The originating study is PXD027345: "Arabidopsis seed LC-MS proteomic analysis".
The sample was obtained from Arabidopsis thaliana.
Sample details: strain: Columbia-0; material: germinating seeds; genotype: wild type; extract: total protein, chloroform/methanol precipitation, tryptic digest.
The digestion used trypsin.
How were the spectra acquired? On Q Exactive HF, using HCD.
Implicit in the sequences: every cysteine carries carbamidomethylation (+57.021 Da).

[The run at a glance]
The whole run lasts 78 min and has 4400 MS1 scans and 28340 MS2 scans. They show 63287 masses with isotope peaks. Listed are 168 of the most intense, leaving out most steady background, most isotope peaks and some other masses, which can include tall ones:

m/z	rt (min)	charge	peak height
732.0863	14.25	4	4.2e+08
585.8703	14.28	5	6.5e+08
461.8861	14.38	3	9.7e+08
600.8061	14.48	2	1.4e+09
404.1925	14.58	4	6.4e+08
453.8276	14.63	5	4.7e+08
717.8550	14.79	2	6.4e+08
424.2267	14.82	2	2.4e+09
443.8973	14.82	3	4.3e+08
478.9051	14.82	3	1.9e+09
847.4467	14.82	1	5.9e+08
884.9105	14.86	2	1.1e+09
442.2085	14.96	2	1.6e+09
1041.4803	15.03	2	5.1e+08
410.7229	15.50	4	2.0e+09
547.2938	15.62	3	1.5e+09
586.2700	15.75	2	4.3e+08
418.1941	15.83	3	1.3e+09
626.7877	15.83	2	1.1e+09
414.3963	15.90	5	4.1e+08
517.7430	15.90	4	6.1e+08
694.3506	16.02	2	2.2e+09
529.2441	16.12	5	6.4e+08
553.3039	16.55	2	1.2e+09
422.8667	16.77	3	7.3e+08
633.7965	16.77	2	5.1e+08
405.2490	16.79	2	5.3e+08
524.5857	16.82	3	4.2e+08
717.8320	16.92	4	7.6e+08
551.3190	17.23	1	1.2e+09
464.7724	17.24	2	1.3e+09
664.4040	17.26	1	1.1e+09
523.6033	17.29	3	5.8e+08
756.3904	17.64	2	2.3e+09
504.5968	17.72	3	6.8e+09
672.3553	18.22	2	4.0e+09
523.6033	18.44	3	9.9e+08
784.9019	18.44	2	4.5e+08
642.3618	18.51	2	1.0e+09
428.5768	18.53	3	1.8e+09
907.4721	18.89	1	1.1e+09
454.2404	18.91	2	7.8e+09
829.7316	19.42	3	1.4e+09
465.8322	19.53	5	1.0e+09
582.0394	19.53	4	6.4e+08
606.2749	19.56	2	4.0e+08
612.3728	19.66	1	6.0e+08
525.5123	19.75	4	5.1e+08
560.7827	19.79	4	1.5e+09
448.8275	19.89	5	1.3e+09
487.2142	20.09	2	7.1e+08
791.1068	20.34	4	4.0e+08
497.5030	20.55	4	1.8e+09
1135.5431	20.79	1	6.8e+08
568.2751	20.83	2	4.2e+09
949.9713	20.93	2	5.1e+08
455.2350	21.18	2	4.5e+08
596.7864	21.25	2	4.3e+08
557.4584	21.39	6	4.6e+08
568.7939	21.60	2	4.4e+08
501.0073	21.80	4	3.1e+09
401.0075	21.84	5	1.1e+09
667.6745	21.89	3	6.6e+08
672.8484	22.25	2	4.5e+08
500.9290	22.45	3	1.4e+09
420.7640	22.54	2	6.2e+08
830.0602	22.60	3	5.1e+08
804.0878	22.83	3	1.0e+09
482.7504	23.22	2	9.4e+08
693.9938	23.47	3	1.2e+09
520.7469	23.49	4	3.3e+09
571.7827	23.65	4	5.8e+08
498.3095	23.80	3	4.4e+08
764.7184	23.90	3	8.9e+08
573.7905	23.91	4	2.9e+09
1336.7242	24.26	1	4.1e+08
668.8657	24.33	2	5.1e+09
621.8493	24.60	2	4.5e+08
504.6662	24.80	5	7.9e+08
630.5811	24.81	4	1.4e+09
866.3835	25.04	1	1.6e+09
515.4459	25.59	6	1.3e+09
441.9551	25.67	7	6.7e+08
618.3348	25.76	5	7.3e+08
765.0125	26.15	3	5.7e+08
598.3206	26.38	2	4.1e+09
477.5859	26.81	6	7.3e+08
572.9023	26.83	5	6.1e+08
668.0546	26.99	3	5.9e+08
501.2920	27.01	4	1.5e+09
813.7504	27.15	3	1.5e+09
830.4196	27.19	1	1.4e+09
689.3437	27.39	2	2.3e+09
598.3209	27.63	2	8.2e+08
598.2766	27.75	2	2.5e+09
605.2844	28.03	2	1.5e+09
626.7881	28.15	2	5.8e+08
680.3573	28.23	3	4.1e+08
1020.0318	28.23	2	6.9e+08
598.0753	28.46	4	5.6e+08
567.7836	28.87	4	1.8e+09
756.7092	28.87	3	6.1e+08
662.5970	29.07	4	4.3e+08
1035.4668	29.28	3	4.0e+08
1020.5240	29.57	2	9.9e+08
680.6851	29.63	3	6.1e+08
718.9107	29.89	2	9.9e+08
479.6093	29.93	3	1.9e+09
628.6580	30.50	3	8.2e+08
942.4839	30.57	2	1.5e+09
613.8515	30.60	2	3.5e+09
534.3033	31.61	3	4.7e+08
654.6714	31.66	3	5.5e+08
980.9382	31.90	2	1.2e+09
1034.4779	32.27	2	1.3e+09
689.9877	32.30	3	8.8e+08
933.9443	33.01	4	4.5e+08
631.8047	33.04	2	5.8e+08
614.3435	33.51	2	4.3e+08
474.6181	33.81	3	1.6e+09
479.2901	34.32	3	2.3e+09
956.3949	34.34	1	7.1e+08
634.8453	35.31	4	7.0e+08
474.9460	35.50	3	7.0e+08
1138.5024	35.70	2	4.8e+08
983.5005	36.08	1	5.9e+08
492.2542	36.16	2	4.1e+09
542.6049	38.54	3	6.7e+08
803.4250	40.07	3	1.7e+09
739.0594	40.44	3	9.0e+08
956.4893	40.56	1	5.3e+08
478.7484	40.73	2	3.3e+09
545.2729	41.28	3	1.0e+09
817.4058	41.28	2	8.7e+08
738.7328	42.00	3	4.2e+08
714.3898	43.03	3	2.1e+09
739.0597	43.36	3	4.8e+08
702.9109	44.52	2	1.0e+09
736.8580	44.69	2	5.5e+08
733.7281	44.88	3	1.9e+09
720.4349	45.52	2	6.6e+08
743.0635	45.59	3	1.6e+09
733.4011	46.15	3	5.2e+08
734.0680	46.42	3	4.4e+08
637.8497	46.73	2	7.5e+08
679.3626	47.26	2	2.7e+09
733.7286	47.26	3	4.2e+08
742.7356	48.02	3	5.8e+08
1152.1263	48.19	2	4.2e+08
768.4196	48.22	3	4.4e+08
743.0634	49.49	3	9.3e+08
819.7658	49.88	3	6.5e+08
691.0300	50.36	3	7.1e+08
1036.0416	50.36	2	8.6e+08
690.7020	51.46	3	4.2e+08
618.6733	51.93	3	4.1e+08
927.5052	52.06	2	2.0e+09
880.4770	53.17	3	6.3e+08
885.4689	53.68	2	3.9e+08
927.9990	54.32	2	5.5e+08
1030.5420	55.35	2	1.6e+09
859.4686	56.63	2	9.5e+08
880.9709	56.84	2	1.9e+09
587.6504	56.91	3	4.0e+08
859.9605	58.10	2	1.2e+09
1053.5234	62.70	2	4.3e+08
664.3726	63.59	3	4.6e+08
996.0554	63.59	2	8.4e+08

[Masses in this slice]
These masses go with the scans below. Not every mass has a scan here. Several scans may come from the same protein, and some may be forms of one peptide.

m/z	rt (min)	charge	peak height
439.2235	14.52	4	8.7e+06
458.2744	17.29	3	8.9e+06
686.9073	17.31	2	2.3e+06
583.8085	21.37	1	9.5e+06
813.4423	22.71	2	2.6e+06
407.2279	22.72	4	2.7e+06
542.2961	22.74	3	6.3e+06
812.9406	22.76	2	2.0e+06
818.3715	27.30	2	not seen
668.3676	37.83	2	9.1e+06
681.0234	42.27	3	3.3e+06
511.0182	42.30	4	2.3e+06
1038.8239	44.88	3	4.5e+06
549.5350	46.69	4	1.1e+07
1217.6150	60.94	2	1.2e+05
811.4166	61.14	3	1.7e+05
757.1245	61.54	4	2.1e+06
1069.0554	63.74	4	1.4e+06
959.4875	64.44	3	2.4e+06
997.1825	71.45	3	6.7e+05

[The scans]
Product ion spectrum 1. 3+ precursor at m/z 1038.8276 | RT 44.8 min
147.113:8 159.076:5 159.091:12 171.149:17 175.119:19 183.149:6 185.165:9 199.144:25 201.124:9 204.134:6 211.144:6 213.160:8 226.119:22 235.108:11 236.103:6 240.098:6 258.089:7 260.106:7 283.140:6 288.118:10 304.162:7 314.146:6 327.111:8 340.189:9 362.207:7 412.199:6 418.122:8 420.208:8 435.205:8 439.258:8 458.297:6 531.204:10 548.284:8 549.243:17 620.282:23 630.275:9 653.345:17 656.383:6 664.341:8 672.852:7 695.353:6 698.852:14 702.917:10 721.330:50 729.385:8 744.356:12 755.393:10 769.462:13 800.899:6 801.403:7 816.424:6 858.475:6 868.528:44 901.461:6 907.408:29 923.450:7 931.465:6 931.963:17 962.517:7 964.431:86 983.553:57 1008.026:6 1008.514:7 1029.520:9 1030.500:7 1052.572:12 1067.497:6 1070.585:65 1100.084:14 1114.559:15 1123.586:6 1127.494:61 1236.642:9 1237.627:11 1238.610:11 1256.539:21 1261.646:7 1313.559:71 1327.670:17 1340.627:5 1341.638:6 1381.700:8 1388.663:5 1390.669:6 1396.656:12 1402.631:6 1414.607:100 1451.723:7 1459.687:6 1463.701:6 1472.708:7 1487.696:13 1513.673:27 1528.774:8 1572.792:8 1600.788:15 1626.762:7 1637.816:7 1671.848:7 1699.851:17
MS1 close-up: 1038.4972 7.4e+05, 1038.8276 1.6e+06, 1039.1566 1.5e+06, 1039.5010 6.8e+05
Identified fragments: {"y1 +R": 175.119, "y2 +E": 304.162, "y3 +M": 435.205, "y4 +N": 549.243, "y5 +A": 620.282, "y6 +T": 721.330, "y7 +W": 907.408, "y8 +G": 964.431, "y9 +Y": 1127.494, "y10 +E": 1256.539, "y11 +G": 1313.559, "y12 +T": 1414.607, "y13 +V": 1513.673, "y14 +L": 1626.762, "b2 +VV": 199.144, "b7": 769.462, "b8 +V": 868.528, "b9 +D": 983.553, "b10 +S": 1070.585, "b12 +PC": 1327.670, "b12^2": 664.341, "b13 +C": 1487.696, "b13^2": 744.356, "b14 +L": 1600.788, "b14^2": 800.899, "b15 +V": 1699.851, "b10-H2O": 1052.572, "b25-H2O^2": 1396.656, "a2": 171.149, "a14": 1572.792, "a15": 1671.848, "internal TG": 159.076, "internal IV-CO": 185.165, "internal VT": 201.124, "internal IV": 213.160, "internal PC": 258.089, "internal TGE": 288.118, "internal PCC": 418.122, "internal PCCL": 531.204, "internal PCCLV": 630.275, "immonium W": 159.091, "b14^2 isotope": 801.403}
Likeliest peptide: VVVSDRIVDSPCCLVTGEYGWTANMER isolated at M+1, high, 95%

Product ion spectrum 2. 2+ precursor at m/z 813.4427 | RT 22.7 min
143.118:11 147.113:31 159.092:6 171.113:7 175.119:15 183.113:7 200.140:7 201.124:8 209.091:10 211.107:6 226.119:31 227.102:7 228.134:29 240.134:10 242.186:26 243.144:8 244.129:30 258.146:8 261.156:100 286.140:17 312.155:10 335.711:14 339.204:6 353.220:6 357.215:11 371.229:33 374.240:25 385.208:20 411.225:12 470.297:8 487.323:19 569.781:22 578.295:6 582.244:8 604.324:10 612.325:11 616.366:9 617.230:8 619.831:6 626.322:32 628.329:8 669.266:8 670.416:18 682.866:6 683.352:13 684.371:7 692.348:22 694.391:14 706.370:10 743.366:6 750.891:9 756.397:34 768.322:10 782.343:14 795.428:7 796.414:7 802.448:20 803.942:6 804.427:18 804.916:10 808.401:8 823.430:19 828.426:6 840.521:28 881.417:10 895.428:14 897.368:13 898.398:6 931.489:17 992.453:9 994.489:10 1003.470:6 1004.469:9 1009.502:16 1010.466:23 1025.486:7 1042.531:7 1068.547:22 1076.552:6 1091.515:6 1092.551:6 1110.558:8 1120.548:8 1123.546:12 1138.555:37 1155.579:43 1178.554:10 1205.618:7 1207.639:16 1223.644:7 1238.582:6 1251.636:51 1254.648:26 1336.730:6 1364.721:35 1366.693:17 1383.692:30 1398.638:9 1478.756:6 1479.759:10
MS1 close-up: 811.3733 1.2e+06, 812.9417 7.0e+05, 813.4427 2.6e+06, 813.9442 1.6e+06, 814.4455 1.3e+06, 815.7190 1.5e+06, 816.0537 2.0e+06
Identified fragments: {"y1 +K": 147.113, "y2 +N": 261.156, "y3 +I": 374.240, "y4 +L": 487.323, "y5 +E": 616.366, "y6 +W": 802.448, "y7 +E": 931.489, "y8 +H": 1068.547, "y9 +S": 1155.579, "y9^2": 578.295, "y10 +V": 1254.648, "y11 +E": 1383.692, "y11^2": 692.348, "y12^2 +K": 756.397, "b2 +IK": 242.186, "b3 +E": 371.229, "b4 +V": 470.297, "b6 +SH": 694.391, "b7 +E": 823.430, "b8 +W": 1009.502, "b9 +E": 1138.555, "b9^2": 569.781, "b10 +L": 1251.636, "b10^2": 626.322, "b11 +I": 1364.721, "b11^2": 682.866, "b12 +N": 1478.756, "y2-H2O": 243.144, "y2-NH3": 244.129, "y3-NH3": 357.215, "b3-H2O": 353.220, "b9-H2O": 1120.548, "a9": 1110.558, "a10": 1223.644, "a11": 1336.730, "precursor-NH3^2": 804.427, "internal IN-CO": 200.140, "internal IN": 228.134, "internal KE-H2O": 240.134, "internal KE": 258.146, "immonium W": 159.092, "b12 isotope": 1479.759}
Likeliest peptide: IKEVSHEWELINK isolated at M+1, very high, 99%

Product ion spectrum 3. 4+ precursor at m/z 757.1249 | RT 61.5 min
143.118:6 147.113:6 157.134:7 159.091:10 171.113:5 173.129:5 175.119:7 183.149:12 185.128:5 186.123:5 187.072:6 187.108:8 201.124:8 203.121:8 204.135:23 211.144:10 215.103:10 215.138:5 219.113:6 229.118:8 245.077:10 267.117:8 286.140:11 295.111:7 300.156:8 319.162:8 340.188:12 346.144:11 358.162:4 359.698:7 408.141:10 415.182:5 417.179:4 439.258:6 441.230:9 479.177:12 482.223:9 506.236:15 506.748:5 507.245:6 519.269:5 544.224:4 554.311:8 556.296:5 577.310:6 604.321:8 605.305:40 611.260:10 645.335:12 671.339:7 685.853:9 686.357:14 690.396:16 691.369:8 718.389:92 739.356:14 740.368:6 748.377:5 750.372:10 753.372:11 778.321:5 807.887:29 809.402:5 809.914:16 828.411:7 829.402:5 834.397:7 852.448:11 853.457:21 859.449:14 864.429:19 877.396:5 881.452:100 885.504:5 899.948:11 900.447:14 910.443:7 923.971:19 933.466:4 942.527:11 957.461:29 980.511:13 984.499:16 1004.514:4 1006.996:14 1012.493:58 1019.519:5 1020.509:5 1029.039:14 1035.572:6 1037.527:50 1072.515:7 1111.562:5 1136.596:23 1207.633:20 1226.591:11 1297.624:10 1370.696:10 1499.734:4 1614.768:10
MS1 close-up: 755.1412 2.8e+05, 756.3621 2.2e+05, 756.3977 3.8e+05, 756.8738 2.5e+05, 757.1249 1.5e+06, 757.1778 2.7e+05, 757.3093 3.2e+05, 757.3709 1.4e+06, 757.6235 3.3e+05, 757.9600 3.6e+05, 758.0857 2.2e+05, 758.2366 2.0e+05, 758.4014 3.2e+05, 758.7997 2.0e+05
Identified fragments: {"y1 +K": 147.113, "y2 +G": 204.135, "y3 +D": 319.162, "y4 +Y": 482.223, "y7 +LKE": 852.448, "y8 +Q": 980.511, "y9 +G": 1037.527, "y9^2": 519.269, "y10 +V": 1136.596, "y11 +A": 1207.633, "y11^2": 604.321, "y12 +Y": 1370.696, "y12^2": 685.853, "y13 +E": 1499.734, "y13^2": 750.372, "y14 +D": 1614.768, "y14^2": 807.887, "y15^2 +I": 864.429, "y16^2 +A": 899.948, "y17^2 +D": 957.461, "y18^2 +V": 1006.996, "y19^2 +M": 1072.515, "b4": 506.236, "b5 +V": 605.305, "b6 +L": 718.389, "b6^2": 359.698, "b7 +Y": 881.452, "b7^2": 441.230, "b8 +M": 1012.493, "b8^2": 506.748, "b9 +V": 1111.562, "b10 +D": 1226.591, "b11 +A": 1297.624, "y2-H2O": 186.123, "y2-NH3": 187.108, "y9-H2O": 1019.519, "y9-NH3": 1020.509, "a5": 577.310, "a6": 690.396, "a7": 853.457, "a8": 984.499, "internal AV-CO": 143.118, "internal AI-CO": 157.134, "internal AV": 171.113, "internal AI": 185.128, "internal DA": 187.072, "internal EV-CO": 201.124, "internal VD": 215.103, "internal EV": 229.118, "internal DE": 245.077, "internal YM-CO": 267.117, "internal VDA": 286.140, "internal YM": 295.111, "internal DAI": 300.156, "internal MVD": 346.144, "internal IDE": 358.162, "internal DEY": 408.141, "internal DAID": 415.182, "internal MVDA": 417.179, "internal DEYA": 479.177, "b8^2 isotope": 507.245, "y12^2 isotope": 686.357, "y16^2 isotope": 900.447}
Likeliest peptide: RGYEVLYMVDAIDEYAVGQLKEYDGK isolated at M+1, very high, 99%

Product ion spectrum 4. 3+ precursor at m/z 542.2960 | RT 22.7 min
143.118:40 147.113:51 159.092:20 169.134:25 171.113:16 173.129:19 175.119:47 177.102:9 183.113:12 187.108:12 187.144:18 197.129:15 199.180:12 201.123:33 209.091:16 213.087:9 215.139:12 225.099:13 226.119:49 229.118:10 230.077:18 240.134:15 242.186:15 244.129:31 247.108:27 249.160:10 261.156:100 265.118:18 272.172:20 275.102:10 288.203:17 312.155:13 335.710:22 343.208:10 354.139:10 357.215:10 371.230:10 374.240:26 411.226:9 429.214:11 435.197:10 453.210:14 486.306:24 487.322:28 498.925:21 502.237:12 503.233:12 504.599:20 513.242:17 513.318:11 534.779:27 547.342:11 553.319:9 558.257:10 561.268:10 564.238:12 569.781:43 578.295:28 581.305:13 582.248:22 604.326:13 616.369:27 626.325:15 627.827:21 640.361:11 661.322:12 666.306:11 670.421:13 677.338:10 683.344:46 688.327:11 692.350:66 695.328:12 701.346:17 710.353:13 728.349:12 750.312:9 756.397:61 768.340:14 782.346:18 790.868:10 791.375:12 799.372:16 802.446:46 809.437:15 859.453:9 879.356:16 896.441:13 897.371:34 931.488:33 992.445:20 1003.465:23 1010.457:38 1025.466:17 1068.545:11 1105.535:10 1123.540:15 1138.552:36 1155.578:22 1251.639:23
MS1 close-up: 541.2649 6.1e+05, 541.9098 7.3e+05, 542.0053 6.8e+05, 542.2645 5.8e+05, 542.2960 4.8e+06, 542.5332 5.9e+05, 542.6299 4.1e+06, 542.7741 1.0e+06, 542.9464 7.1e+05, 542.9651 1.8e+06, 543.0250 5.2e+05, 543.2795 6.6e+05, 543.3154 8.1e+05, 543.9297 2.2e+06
Identified fragments: {"y1 +K": 147.113, "y2 +N": 261.156, "y3 +I": 374.240, "y4 +L": 487.322, "y5 +E": 616.369, "y6 +W": 802.446, "y7 +E": 931.488, "y8 +H": 1068.545, "y8^2": 534.779, "y9 +S": 1155.578, "y9^2": 578.295, "y10^2 +V": 627.827, "y11^2 +E": 692.350, "y12^2 +K": 756.397, "y12^3": 504.599, "b2 +IK": 242.186, "b3 +E": 371.230, "b9": 1138.552, "b9^2": 569.781, "b10 +L": 1251.639, "b10^2": 626.325, "y2-NH3": 244.129, "y3-NH3": 357.215, "y11-H2O^2": 683.344, "b9-NH3^2": 561.268, "internal SHE": 354.139, "internal WEL": 429.214, "internal EVSH": 453.210, "internal EWEL": 558.257, "immonium W": 159.092}
Likeliest peptide: IKEVSHEWELINK, very high, 99%

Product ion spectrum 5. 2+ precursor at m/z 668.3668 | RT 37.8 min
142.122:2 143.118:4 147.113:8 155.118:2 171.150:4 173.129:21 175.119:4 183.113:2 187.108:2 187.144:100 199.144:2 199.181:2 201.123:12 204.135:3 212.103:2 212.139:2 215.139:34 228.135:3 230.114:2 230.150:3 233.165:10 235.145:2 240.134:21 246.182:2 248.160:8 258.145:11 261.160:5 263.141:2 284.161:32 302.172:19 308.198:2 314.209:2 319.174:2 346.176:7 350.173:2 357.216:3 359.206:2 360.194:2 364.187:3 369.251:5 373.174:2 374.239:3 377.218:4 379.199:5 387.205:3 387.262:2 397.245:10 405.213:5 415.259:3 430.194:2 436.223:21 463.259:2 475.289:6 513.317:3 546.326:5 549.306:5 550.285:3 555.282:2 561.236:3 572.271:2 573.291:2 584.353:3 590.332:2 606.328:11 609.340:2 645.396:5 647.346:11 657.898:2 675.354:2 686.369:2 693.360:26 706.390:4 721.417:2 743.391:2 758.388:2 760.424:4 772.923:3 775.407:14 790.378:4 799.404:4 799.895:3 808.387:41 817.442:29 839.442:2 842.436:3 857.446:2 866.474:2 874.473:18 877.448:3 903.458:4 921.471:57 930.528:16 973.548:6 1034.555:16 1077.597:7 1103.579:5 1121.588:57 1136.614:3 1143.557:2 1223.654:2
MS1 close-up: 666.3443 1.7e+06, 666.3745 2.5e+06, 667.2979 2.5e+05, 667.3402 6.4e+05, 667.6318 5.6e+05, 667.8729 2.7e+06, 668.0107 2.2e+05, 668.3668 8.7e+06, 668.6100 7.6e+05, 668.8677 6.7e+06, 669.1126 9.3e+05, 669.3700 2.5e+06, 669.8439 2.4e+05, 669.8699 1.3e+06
Identified fragments: {"y1 +K": 147.113, "y2 +T": 248.160, "y3 +M": 379.199, "y4 +G": 436.223, "y5 +I": 549.306, "y6 +G": 606.328, "y7 +S": 693.360, "y8 +D": 808.387, "y9 +I": 921.471, "y10 +I": 1034.555, "y11 +S": 1121.588, "b2 +TL": 215.139, "b3 +S": 302.172, "b4 +I": 415.259, "y2-H2O": 230.150, "y7-H2O": 675.354, "y8-H2O": 790.378, "y9-H2O": 903.458, "y11-H2O": 1103.579, "b3-H2O": 284.161, "b4-H2O": 397.245, "a2": 187.144, "a4": 387.262, "internal GIG": 228.135, "internal SGI-H2O": 240.134, "internal SGI": 258.145, "internal LSI": 314.209, "internal IDSG": 373.174}
Likeliest peptide: TLSIIDSGIGMTK, very high, 99%
Likely also present: ISYVVQGTGISGR, charge 2, m/z 668.87; its peaks: y1 175.119, b2 201.123, y3 319.174, b3 364.187, y7 647.346, y8 775.407, y9 874.473, y10 973.548

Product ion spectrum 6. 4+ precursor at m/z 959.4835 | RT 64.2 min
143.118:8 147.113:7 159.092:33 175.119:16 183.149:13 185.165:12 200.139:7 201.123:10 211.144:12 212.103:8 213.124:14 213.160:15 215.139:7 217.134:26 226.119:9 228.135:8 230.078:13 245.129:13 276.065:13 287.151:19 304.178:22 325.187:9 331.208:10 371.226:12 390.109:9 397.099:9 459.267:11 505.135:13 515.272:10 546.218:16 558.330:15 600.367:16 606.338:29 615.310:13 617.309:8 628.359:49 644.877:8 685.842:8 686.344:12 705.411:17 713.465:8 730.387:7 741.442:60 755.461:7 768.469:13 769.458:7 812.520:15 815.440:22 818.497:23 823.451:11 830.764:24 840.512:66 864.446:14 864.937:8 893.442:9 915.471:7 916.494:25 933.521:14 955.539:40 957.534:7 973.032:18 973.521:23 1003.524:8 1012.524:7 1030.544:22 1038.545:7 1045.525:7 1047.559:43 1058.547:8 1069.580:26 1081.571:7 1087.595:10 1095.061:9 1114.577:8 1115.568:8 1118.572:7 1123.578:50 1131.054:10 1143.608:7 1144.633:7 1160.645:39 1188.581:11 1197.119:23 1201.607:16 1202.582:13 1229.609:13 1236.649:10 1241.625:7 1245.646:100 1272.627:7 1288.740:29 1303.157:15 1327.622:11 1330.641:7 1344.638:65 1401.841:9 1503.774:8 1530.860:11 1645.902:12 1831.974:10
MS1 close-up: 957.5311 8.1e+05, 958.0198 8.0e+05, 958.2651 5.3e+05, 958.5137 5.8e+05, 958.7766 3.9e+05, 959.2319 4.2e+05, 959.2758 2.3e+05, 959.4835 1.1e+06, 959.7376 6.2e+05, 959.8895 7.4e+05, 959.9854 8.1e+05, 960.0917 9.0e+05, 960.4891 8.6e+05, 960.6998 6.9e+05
Identified fragments: {"y1 +R": 175.119, "y3 +GV": 331.208, "y4 +Q": 459.267, "y5 +F": 606.338, "y6 +V": 705.411, "y7 +L": 818.497, "y8 +D": 933.521, "y9 +N": 1047.559, "y10 +I": 1160.645, "y11 +K": 1288.740, "y11^2": 644.877, "y12 +I": 1401.841, "y13 +E": 1530.860, "y14 +D": 1645.902, "y14^2": 823.451, "y15 +W": 1831.974, "y15^2": 916.494, "y16^2 +L": 973.032, "y17^2 +D": 1030.544, "y18^2 +E": 1095.061, "y18^3": 730.387, "y19^2 +G": 1123.578, "y20^2 +F": 1197.119, "y21^2 +P": 1245.646, "y21^3": 830.764, "y22^2 +D": 1303.157, "b2 +FR": 304.178, "b4 +PN": 515.272, "b5 +I": 628.359, "b6 +L": 741.442, "b6^2": 371.226, "b7 +V": 840.512, "b8 +D": 955.539, "b9 +N": 1069.580, "b10 +C": 1229.609, "b10^2": 615.310, "b11 +D": 1344.638, "y10-NH3": 1143.608, "y19-H2O^2": 1114.577, "y21-H2O^2": 1236.649, "b2-NH3": 287.151, "b11-NH3": 1327.622, "a5": 600.367, "a7": 812.520, "internal LV-CO": 185.165, "internal NI-CO": 200.139, "internal PN": 212.103, "internal LV": 213.160, "internal PF-CO": 217.134, "internal NI": 228.135, "internal DN": 230.078, "internal PF": 245.129, "internal CD": 276.065, "internal PNI": 325.187, "internal DNC": 390.109, "internal DNCD": 505.135, "internal PFGED": 546.218, "immonium W": 159.092}
Likeliest peptide: FRPNILVDNCDPFGEDLWDEIKINDLVFQGVR isolated at M+1, very high, 99%

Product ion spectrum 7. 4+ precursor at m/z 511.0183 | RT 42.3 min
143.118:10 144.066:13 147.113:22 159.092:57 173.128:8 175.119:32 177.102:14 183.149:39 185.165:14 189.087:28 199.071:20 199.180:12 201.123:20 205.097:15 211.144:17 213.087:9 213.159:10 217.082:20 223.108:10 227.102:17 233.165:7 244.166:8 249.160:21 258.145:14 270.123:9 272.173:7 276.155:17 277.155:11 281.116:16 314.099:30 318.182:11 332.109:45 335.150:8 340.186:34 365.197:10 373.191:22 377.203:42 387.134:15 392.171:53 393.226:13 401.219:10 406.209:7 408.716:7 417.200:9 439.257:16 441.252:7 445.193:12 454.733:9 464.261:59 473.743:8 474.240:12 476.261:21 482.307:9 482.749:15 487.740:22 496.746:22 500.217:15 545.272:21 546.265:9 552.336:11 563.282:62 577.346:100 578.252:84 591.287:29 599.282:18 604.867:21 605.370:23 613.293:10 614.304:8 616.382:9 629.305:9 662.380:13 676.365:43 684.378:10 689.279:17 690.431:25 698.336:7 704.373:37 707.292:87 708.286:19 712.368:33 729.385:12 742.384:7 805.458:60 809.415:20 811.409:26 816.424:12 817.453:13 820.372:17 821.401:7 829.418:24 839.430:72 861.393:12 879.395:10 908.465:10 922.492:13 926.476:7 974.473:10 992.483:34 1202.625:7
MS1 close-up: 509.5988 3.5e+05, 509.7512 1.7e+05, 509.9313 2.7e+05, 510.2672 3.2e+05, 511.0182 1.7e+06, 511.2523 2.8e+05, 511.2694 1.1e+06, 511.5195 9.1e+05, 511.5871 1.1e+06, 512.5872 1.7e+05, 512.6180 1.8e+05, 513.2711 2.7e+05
Identified fragments: {"y1 +K": 147.113, "y2 +E": 276.155, "y3 +T": 377.203, "y4 +W": 563.282, "y5 +L": 676.365, "y6 +Y": 839.430, "b3^2 +KHS": 177.102, "b5 +EF": 629.305, "b6 +I": 742.384, "b7 +S": 829.418, "b8 +Y": 992.483, "b8^2": 496.746, "b9^2 +P": 545.272, "b10 +I": 1202.625, "y2-H2O": 258.145, "b7-H2O": 811.409, "b7-H2O^2": 406.209, "b8-H2O": 974.473, "b8-H2O^2": 487.740, "internal LWT": 401.219, "immonium W": 159.092}
Likeliest peptide: KHSEFISYPIYLWTEK, very high, 99%
Likely also present: VLCPELIEWGCR, charge 3, m/z 511.25; its peaks: y1 175.119, b2 213.159, y2 335.150, b3 373.191, y3 392.171, y4 578.252, b5 599.282, y5 707.292, b6 712.368, y6 820.372

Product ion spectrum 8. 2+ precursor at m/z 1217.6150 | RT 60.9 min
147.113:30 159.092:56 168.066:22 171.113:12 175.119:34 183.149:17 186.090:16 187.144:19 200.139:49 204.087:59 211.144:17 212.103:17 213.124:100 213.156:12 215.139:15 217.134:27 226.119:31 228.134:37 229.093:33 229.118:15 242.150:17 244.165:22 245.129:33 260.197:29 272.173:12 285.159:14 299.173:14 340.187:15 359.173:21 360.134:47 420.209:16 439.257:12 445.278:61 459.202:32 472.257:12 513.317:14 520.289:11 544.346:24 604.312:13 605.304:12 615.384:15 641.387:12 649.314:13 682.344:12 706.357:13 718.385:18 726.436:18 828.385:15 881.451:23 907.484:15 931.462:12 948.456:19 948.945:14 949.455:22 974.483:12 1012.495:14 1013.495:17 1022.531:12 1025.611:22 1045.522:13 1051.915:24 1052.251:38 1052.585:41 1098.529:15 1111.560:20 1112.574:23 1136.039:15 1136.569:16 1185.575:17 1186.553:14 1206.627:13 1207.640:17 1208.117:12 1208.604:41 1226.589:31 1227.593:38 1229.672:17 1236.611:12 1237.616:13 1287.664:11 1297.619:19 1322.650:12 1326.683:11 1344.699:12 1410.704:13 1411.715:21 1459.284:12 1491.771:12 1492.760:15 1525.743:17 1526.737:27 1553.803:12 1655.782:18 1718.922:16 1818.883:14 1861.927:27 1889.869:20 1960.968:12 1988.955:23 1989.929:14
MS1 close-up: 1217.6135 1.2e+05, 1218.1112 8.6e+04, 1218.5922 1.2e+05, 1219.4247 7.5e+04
Identified fragments: {"y1 +K": 147.113, "y2 +L": 260.197, "y4 +GQ": 445.278, "y5 +V": 544.346, "y6 +A": 615.384, "y8 +EY": 907.484, "y9 +D": 1022.531, "y11 +AI": 1206.627, "b5": 605.304, "b6 +L": 718.385, "b7 +Y": 881.451, "b8 +M": 1012.495, "b9 +V": 1111.560, "b10 +D": 1226.589, "b11 +A": 1297.619, "b11^2": 649.314, "b12 +I": 1410.704, "b13 +D": 1525.743, "precursor-NH3^2": 1208.117, "b8 isotope": 1013.495, "y11 isotope": 1207.640, "b10 isotope": 1227.593, "b12 isotope": 1411.715, "b13 isotope": 1526.737}
Likeliest peptide: RGYEVLYMVDAIDEYAVGQLK isolated at M+2, very high, 99%

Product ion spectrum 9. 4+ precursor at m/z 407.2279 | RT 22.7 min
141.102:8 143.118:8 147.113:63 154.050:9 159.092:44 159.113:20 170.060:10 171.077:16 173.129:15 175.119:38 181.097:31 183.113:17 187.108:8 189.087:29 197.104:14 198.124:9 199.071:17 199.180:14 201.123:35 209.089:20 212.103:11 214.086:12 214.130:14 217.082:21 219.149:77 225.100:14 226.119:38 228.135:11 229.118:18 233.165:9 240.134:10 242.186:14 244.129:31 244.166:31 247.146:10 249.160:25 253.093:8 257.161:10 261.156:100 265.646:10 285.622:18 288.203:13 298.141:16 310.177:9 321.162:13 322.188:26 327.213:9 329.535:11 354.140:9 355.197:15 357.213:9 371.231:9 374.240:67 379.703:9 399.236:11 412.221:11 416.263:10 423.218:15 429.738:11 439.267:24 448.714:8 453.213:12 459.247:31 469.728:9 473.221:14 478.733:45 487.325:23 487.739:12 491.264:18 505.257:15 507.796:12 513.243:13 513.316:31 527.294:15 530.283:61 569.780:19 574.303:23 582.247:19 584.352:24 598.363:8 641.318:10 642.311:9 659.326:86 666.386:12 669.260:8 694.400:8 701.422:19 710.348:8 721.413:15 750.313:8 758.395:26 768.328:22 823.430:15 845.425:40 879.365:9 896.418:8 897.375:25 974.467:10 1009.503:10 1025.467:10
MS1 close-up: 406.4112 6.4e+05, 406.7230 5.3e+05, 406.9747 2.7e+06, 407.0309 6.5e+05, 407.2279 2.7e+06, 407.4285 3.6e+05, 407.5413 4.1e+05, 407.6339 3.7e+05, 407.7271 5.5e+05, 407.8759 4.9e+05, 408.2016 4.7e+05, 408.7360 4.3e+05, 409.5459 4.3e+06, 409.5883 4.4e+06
Identified fragments: {"y1 +K": 147.113, "y2 +N": 261.156, "y3 +I": 374.240, "y4 +L": 487.325, "y4^2": 244.166, "b2 +IK": 242.186, "b3 +E": 371.231, "b7": 823.430, "b7^2": 412.221, "b8 +W": 1009.503, "b8^2": 505.257, "b9^2 +E": 569.780, "y2-NH3": 244.129, "y3-NH3": 357.213, "y5-H2O": 598.363, "internal SHE": 354.140, "internal EVSH": 453.213, "immonium W": 159.092}
Likeliest peptide: IKEVSHEWELINK isolated at M+1, very high, 99%

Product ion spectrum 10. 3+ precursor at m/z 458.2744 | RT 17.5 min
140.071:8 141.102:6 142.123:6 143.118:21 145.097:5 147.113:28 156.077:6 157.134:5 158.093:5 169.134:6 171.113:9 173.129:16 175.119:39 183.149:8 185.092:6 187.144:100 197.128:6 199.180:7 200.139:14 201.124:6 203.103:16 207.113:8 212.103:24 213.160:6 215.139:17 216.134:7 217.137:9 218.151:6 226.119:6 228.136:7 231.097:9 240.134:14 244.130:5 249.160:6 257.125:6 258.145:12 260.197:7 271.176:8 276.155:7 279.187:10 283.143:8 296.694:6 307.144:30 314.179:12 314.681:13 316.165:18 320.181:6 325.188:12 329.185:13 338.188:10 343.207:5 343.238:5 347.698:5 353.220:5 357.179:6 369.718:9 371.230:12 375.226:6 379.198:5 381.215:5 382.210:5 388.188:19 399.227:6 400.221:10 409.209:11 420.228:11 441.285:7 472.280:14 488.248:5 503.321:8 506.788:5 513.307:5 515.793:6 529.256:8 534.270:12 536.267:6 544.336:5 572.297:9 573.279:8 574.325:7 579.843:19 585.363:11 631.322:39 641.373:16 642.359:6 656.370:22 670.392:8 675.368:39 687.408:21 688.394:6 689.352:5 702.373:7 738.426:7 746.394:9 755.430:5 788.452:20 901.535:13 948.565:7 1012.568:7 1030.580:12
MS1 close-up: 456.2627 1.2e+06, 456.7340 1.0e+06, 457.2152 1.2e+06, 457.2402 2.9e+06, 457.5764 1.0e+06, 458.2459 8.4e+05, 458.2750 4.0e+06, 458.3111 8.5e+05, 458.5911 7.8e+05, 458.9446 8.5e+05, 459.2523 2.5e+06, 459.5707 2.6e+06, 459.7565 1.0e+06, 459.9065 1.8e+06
Identified fragments: {"y1 +K": 147.113, "y2 +E": 276.155, "y3 +V": 375.226, "y4 +K": 503.321, "y6 +GD": 675.368, "y6^2": 338.188, "y7 +L": 788.452, "y8 +I": 901.535, "y9 +E": 1030.580, "y9^2": 515.793, "y10^2 +K": 579.843, "b2 +TI": 215.139, "b3 +K": 343.238, "b4 +E": 472.280, "b5 +I": 585.363, "y2-H2O": 258.145, "y6-H2O^2": 329.185, "y9-H2O": 1012.568, "y9-H2O^2": 506.788, "b2-H2O": 197.128, "a2": 187.144, "internal IKE-H2O": 353.220, "internal IKE": 371.230, "internal ILGD": 399.227, "internal GDKV": 400.221}
Likeliest peptide: TIKEILGDKVEK, very high, 99%

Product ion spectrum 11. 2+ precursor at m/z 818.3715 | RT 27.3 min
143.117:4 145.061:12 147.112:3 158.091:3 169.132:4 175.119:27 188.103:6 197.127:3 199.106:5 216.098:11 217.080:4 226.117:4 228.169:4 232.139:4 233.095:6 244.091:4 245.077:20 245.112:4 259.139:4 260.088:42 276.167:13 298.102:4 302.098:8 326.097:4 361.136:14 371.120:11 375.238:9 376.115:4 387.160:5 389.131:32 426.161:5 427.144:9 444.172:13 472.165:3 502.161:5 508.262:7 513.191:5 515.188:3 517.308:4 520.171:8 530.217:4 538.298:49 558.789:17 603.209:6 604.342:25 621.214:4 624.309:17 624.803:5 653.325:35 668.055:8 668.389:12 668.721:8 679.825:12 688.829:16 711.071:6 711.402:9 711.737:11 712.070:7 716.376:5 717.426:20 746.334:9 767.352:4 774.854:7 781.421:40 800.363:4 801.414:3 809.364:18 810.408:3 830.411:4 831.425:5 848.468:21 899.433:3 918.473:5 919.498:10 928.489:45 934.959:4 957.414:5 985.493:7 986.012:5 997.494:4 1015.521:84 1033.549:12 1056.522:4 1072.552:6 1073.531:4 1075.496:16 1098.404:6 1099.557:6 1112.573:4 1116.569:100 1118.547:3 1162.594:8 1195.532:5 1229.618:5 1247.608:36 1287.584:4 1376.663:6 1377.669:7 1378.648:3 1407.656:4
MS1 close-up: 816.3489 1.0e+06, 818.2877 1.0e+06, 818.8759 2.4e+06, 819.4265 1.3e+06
Identified fragments: {"y1 +R": 175.119, "y2 +T": 276.167, "y3 +V": 375.238, "y4 +Y": 538.298, "y5 +D": 653.325, "y6 +K": 781.421, "y7 +F": 928.489, "y8 +S": 1015.521, "y8^2": 508.262, "y9 +T": 1116.569, "y9^2": 558.789, "y10 +M": 1247.608, "y10^2": 624.309, "y11 +E": 1376.663, "y11^2": 688.829, "y13^2 +GD": 774.854, "b2 +SG": 145.061, "b3 +D": 260.088, "b4 +E": 389.131, "b5 +M": 520.171, "b6 +T": 621.214, "y1-NH3": 158.091, "y2-NH3": 259.139, "y11-H2O^2": 679.825, "b4-H2O": 371.120, "b5-H2O": 502.161, "b6-H2O": 603.209, "a4": 361.136, "precursor-H2O^2": 809.364, "internal DE-CO": 217.080, "internal MT": 233.095, "internal DE": 245.077, "internal GDE": 302.098, "internal DEM": 376.115, "y11 isotope": 1377.669}
Likeliest peptide: SGDEMTSFKDYVTR, very high, 99%

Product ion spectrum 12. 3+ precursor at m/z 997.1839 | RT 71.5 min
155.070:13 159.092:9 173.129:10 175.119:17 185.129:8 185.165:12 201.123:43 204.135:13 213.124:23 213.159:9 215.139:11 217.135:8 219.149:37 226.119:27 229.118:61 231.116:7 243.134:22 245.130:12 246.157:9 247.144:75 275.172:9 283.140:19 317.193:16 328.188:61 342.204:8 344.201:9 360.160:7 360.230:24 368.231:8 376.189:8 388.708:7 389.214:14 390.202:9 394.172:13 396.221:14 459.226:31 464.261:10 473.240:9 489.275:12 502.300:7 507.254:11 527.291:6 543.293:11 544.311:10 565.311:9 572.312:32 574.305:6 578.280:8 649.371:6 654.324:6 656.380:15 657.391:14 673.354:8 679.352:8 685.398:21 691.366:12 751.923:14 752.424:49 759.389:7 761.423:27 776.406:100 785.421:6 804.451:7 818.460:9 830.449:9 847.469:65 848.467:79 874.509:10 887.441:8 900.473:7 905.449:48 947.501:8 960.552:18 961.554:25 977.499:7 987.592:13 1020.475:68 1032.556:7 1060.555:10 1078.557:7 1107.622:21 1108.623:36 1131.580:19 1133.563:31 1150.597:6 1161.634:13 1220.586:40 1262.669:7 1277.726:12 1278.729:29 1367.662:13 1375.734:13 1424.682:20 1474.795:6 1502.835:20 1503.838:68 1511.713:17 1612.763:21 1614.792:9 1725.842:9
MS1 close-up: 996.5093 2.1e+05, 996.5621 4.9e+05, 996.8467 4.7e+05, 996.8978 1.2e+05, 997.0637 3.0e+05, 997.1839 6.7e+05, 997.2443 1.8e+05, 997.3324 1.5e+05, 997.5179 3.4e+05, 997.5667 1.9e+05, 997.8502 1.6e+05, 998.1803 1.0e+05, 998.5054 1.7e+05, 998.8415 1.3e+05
Identified fragments: {"y1 +R": 175.119, "y2 +A": 246.157, "y3 +A": 317.193, "y4 +F": 464.261, "y5 +T": 565.311, "y6 +N": 679.352, "y7 +P": 776.406, "y7^2": 388.708, "y8 +E": 905.449, "y9 +D": 1020.475, "y10 +L": 1133.563, "y11 +S": 1220.586, "y12 +F": 1367.662, "y13 +G": 1424.682, "y14 +S": 1511.713, "y15 +T": 1612.763, "y16 +L": 1725.842, "b2 +DL": 229.118, "b3 +V": 328.188, "b4 +M": 459.226, "b5 +L": 572.312, "b6 +L": 685.398, "b7 +Y": 848.467, "b8 +E": 977.499, "b9 +T": 1078.557, "b11 +AL": 1262.669, "y8-H2O": 887.441, "b7-H2O": 830.449, "b10-H2O": 1131.580, "a2": 201.123, "internal AL": 185.129, "internal LV-CO": 185.165, "internal LV": 213.159, "internal LT": 215.139, "internal ML-CO": 217.135, "internal VM": 231.116, "internal ML": 245.130, "internal LVM": 344.201}
Likeliest peptide: DLVMLLYETALLTSGFSLDEPNTFAAR isolated at M+2, very high, 99%

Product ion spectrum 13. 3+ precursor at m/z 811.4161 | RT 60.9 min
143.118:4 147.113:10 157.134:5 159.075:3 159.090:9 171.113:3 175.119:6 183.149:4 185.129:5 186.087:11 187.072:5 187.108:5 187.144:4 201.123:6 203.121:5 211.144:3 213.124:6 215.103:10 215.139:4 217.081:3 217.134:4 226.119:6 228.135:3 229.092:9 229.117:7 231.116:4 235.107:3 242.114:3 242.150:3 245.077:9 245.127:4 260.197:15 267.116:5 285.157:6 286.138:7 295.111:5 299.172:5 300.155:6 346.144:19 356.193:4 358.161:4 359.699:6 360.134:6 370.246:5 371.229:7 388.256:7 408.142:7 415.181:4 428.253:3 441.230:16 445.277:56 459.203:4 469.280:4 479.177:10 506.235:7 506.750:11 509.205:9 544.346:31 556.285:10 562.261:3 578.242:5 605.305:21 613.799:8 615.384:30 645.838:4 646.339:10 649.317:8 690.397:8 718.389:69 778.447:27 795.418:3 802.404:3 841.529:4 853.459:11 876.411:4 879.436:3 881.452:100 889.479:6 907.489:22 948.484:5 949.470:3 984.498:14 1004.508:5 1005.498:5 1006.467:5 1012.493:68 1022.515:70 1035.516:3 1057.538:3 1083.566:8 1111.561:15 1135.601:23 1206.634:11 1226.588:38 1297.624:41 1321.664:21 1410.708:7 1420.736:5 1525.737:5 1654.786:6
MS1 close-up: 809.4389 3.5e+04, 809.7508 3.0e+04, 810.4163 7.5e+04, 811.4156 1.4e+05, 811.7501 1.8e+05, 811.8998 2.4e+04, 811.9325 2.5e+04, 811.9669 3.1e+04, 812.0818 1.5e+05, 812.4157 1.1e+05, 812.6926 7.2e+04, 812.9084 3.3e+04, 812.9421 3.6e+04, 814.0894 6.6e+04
Identified fragments: {"y1 +K": 147.113, "y2 +L": 260.197, "y3 +Q": 388.256, "y4 +G": 445.277, "y5 +V": 544.346, "y6 +A": 615.384, "y7 +Y": 778.447, "y8 +E": 907.489, "y9 +D": 1022.515, "y10 +I": 1135.601, "y11 +A": 1206.634, "y12 +D": 1321.664, "y13 +V": 1420.736, "b4": 506.235, "b5 +V": 605.305, "b6 +L": 718.389, "b6^2": 359.699, "b7 +Y": 881.452, "b7^2": 441.230, "b8 +M": 1012.493, "b8^2": 506.750, "b9 +V": 1111.561, "b9^2": 556.285, "b10 +D": 1226.588, "b10^2": 613.799, "b11 +A": 1297.624, "b11^2": 649.317, "b12 +I": 1410.708, "b13 +D": 1525.737, "b14 +E": 1654.786, "y3-H2O": 370.246, "y3-NH3": 371.229, "y4-NH3": 428.253, "y8-H2O": 889.479, "y9-H2O": 1004.508, "y9-NH3": 1005.498, "a6": 690.397, "a7": 853.459, "a8": 984.498, "a9": 1083.566, "internal AV-CO": 143.118, "internal AI-CO": 157.134, "internal DA-CO": 159.075, "internal AV": 171.113, "internal AI": 185.129, "internal GQ": 186.087, "internal DA": 187.072, "internal VD-CO": 187.108, "internal EV-CO": 201.123, "internal MV-CO": 203.121, "internal VD": 215.103, "internal DE-CO": 217.081, "internal AVG": 228.135, "internal EV": 229.117, "internal MV": 231.116, "internal YA": 235.107, "internal QL": 242.150, "internal DE": 245.077, "internal YM-CO": 267.116, "internal VGQ": 285.157, "internal VDA": 286.138, "internal YM": 295.111, "internal GQL": 299.172, "internal DAI": 300.155, "internal MVD": 346.144, "internal AVGQ": 356.193, "internal IDE": 358.161, "internal DEY": 408.142, "internal DAID": 415.181, "internal DEYA": 479.177, "internal YMVD": 509.205}
Likeliest peptide: RGYEVLYMVDAIDEYAVGQLK, very high, 99%

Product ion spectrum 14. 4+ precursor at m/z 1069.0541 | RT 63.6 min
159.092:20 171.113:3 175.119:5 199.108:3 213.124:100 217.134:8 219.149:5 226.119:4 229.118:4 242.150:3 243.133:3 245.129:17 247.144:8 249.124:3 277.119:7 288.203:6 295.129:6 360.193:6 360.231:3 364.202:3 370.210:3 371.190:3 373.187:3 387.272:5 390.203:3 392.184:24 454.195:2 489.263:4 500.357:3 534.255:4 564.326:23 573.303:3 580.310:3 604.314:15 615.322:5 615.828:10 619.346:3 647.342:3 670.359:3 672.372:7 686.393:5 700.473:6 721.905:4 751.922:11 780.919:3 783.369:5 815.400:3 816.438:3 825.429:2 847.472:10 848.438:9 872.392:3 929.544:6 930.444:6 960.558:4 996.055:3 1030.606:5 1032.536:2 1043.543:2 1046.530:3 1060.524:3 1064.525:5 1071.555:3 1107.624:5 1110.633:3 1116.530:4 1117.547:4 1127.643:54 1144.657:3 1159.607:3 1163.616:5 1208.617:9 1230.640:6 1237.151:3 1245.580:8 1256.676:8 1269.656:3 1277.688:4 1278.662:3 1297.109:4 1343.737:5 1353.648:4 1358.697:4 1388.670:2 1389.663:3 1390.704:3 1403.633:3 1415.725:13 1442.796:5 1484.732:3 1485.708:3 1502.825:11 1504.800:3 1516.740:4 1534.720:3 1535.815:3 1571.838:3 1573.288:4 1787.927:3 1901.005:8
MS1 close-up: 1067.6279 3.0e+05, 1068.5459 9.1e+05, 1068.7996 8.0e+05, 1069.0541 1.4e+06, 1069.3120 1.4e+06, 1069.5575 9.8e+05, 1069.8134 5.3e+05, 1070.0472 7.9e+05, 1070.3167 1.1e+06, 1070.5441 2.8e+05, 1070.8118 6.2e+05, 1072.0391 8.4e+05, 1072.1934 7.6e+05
Identified fragments: {"y1 +R": 175.119, "y2 +I": 288.203, "y3 +V": 387.272, "y4 +L": 500.357, "y6 +SL": 700.473, "y8 +ND": 929.544, "y10 +PT": 1127.643, "y10^2": 564.326, "y11 +E": 1256.676, "b6^2": 360.193, "b7 +E": 848.438, "b9 +PT": 1046.530, "b10 +L": 1159.607, "b10^2": 580.310, "b11 +A": 1230.640, "b11^2": 615.828, "b12 +L": 1343.737, "b12^2": 672.372, "b13 +V": 1442.796, "b13^2": 721.905, "b14 +E": 1571.838, "b16 +SE": 1787.927, "b17 +L": 1901.005, "b21^2": 1163.616, "b22^2 +F": 1237.151, "b25^2 +LED": 1415.725, "b27^2 +WE": 1573.288, "internal FLE": 390.203, "internal PKEAF": 573.303, "internal PKEAFL": 686.393, "immonium W": 159.092}
Likeliest peptide: AYTQRVEPTLALVESELPKEAFLEDWEPTNDSLLVIR isolated at M+1, very high, 99%

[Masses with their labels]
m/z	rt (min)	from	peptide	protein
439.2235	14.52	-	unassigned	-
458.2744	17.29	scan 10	TIKEILGDKVEK	HSP90-1
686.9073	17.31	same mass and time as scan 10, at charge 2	TIKEILGDKVEK	HSP90-1
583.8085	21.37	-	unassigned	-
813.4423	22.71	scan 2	IKEVSHEWELINK isolated at M+1	HSP90-1
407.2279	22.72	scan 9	IKEVSHEWELINK isolated at M+1	HSP90-1
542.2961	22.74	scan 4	IKEVSHEWELINK	HSP90-1
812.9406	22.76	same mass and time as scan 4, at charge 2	IKEVSHEWELINK	HSP90-1
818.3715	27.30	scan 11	SGDEMTSFKDYVTR	HSP90-1
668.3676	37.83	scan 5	TLSIIDSGIGMTK	HSP90-1
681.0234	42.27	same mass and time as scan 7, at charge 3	KHSEFISYPIYLWTEK	HSP90-1
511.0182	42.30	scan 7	KHSEFISYPIYLWTEK	HSP90-1
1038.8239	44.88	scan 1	VVVSDRIVDSPCCLVTGEYGWTANMER isolated at M+1	HSP90-1
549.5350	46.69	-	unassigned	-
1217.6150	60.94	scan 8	RGYEVLYMVDAIDEYAVGQLK isolated at M+2	HSP90-1
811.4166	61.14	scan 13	RGYEVLYMVDAIDEYAVGQLK	HSP90-1
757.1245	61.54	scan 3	RGYEVLYMVDAIDEYAVGQLKEYDGK isolated at M+1	HSP90-1
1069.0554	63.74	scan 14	AYTQRVEPTLALVESELPKEAFLEDWEPTNDSLLVIR isolated at M+1	T19K24.17
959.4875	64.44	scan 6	FRPNILVDNCDPFGEDLWDEIKINDLVFQGVR isolated at M+1	T19K24.17
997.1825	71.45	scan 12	DLVMLLYETALLTSGFSLDEPNTFAAR isolated at M+2	HSP90-1

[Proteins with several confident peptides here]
- Scans 1, 2, 3, 4, 5, 7, 8, 9, 10, 11, 12 and 13: 9 peptides of Heat shock protein 90-1 (HSP90-1, P27323). These scans cover residues 75-87, 197-212, 252-264, 442-455, 486-511, 547-585 and 634-660 of its 700 residues.
- Scans 6 and 14: 2 peptides of Molybdenum cofactor sulfurase family protein (T19K24.17, O48588). These scans cover residues 48-84 and 189-220 of its 308 residues.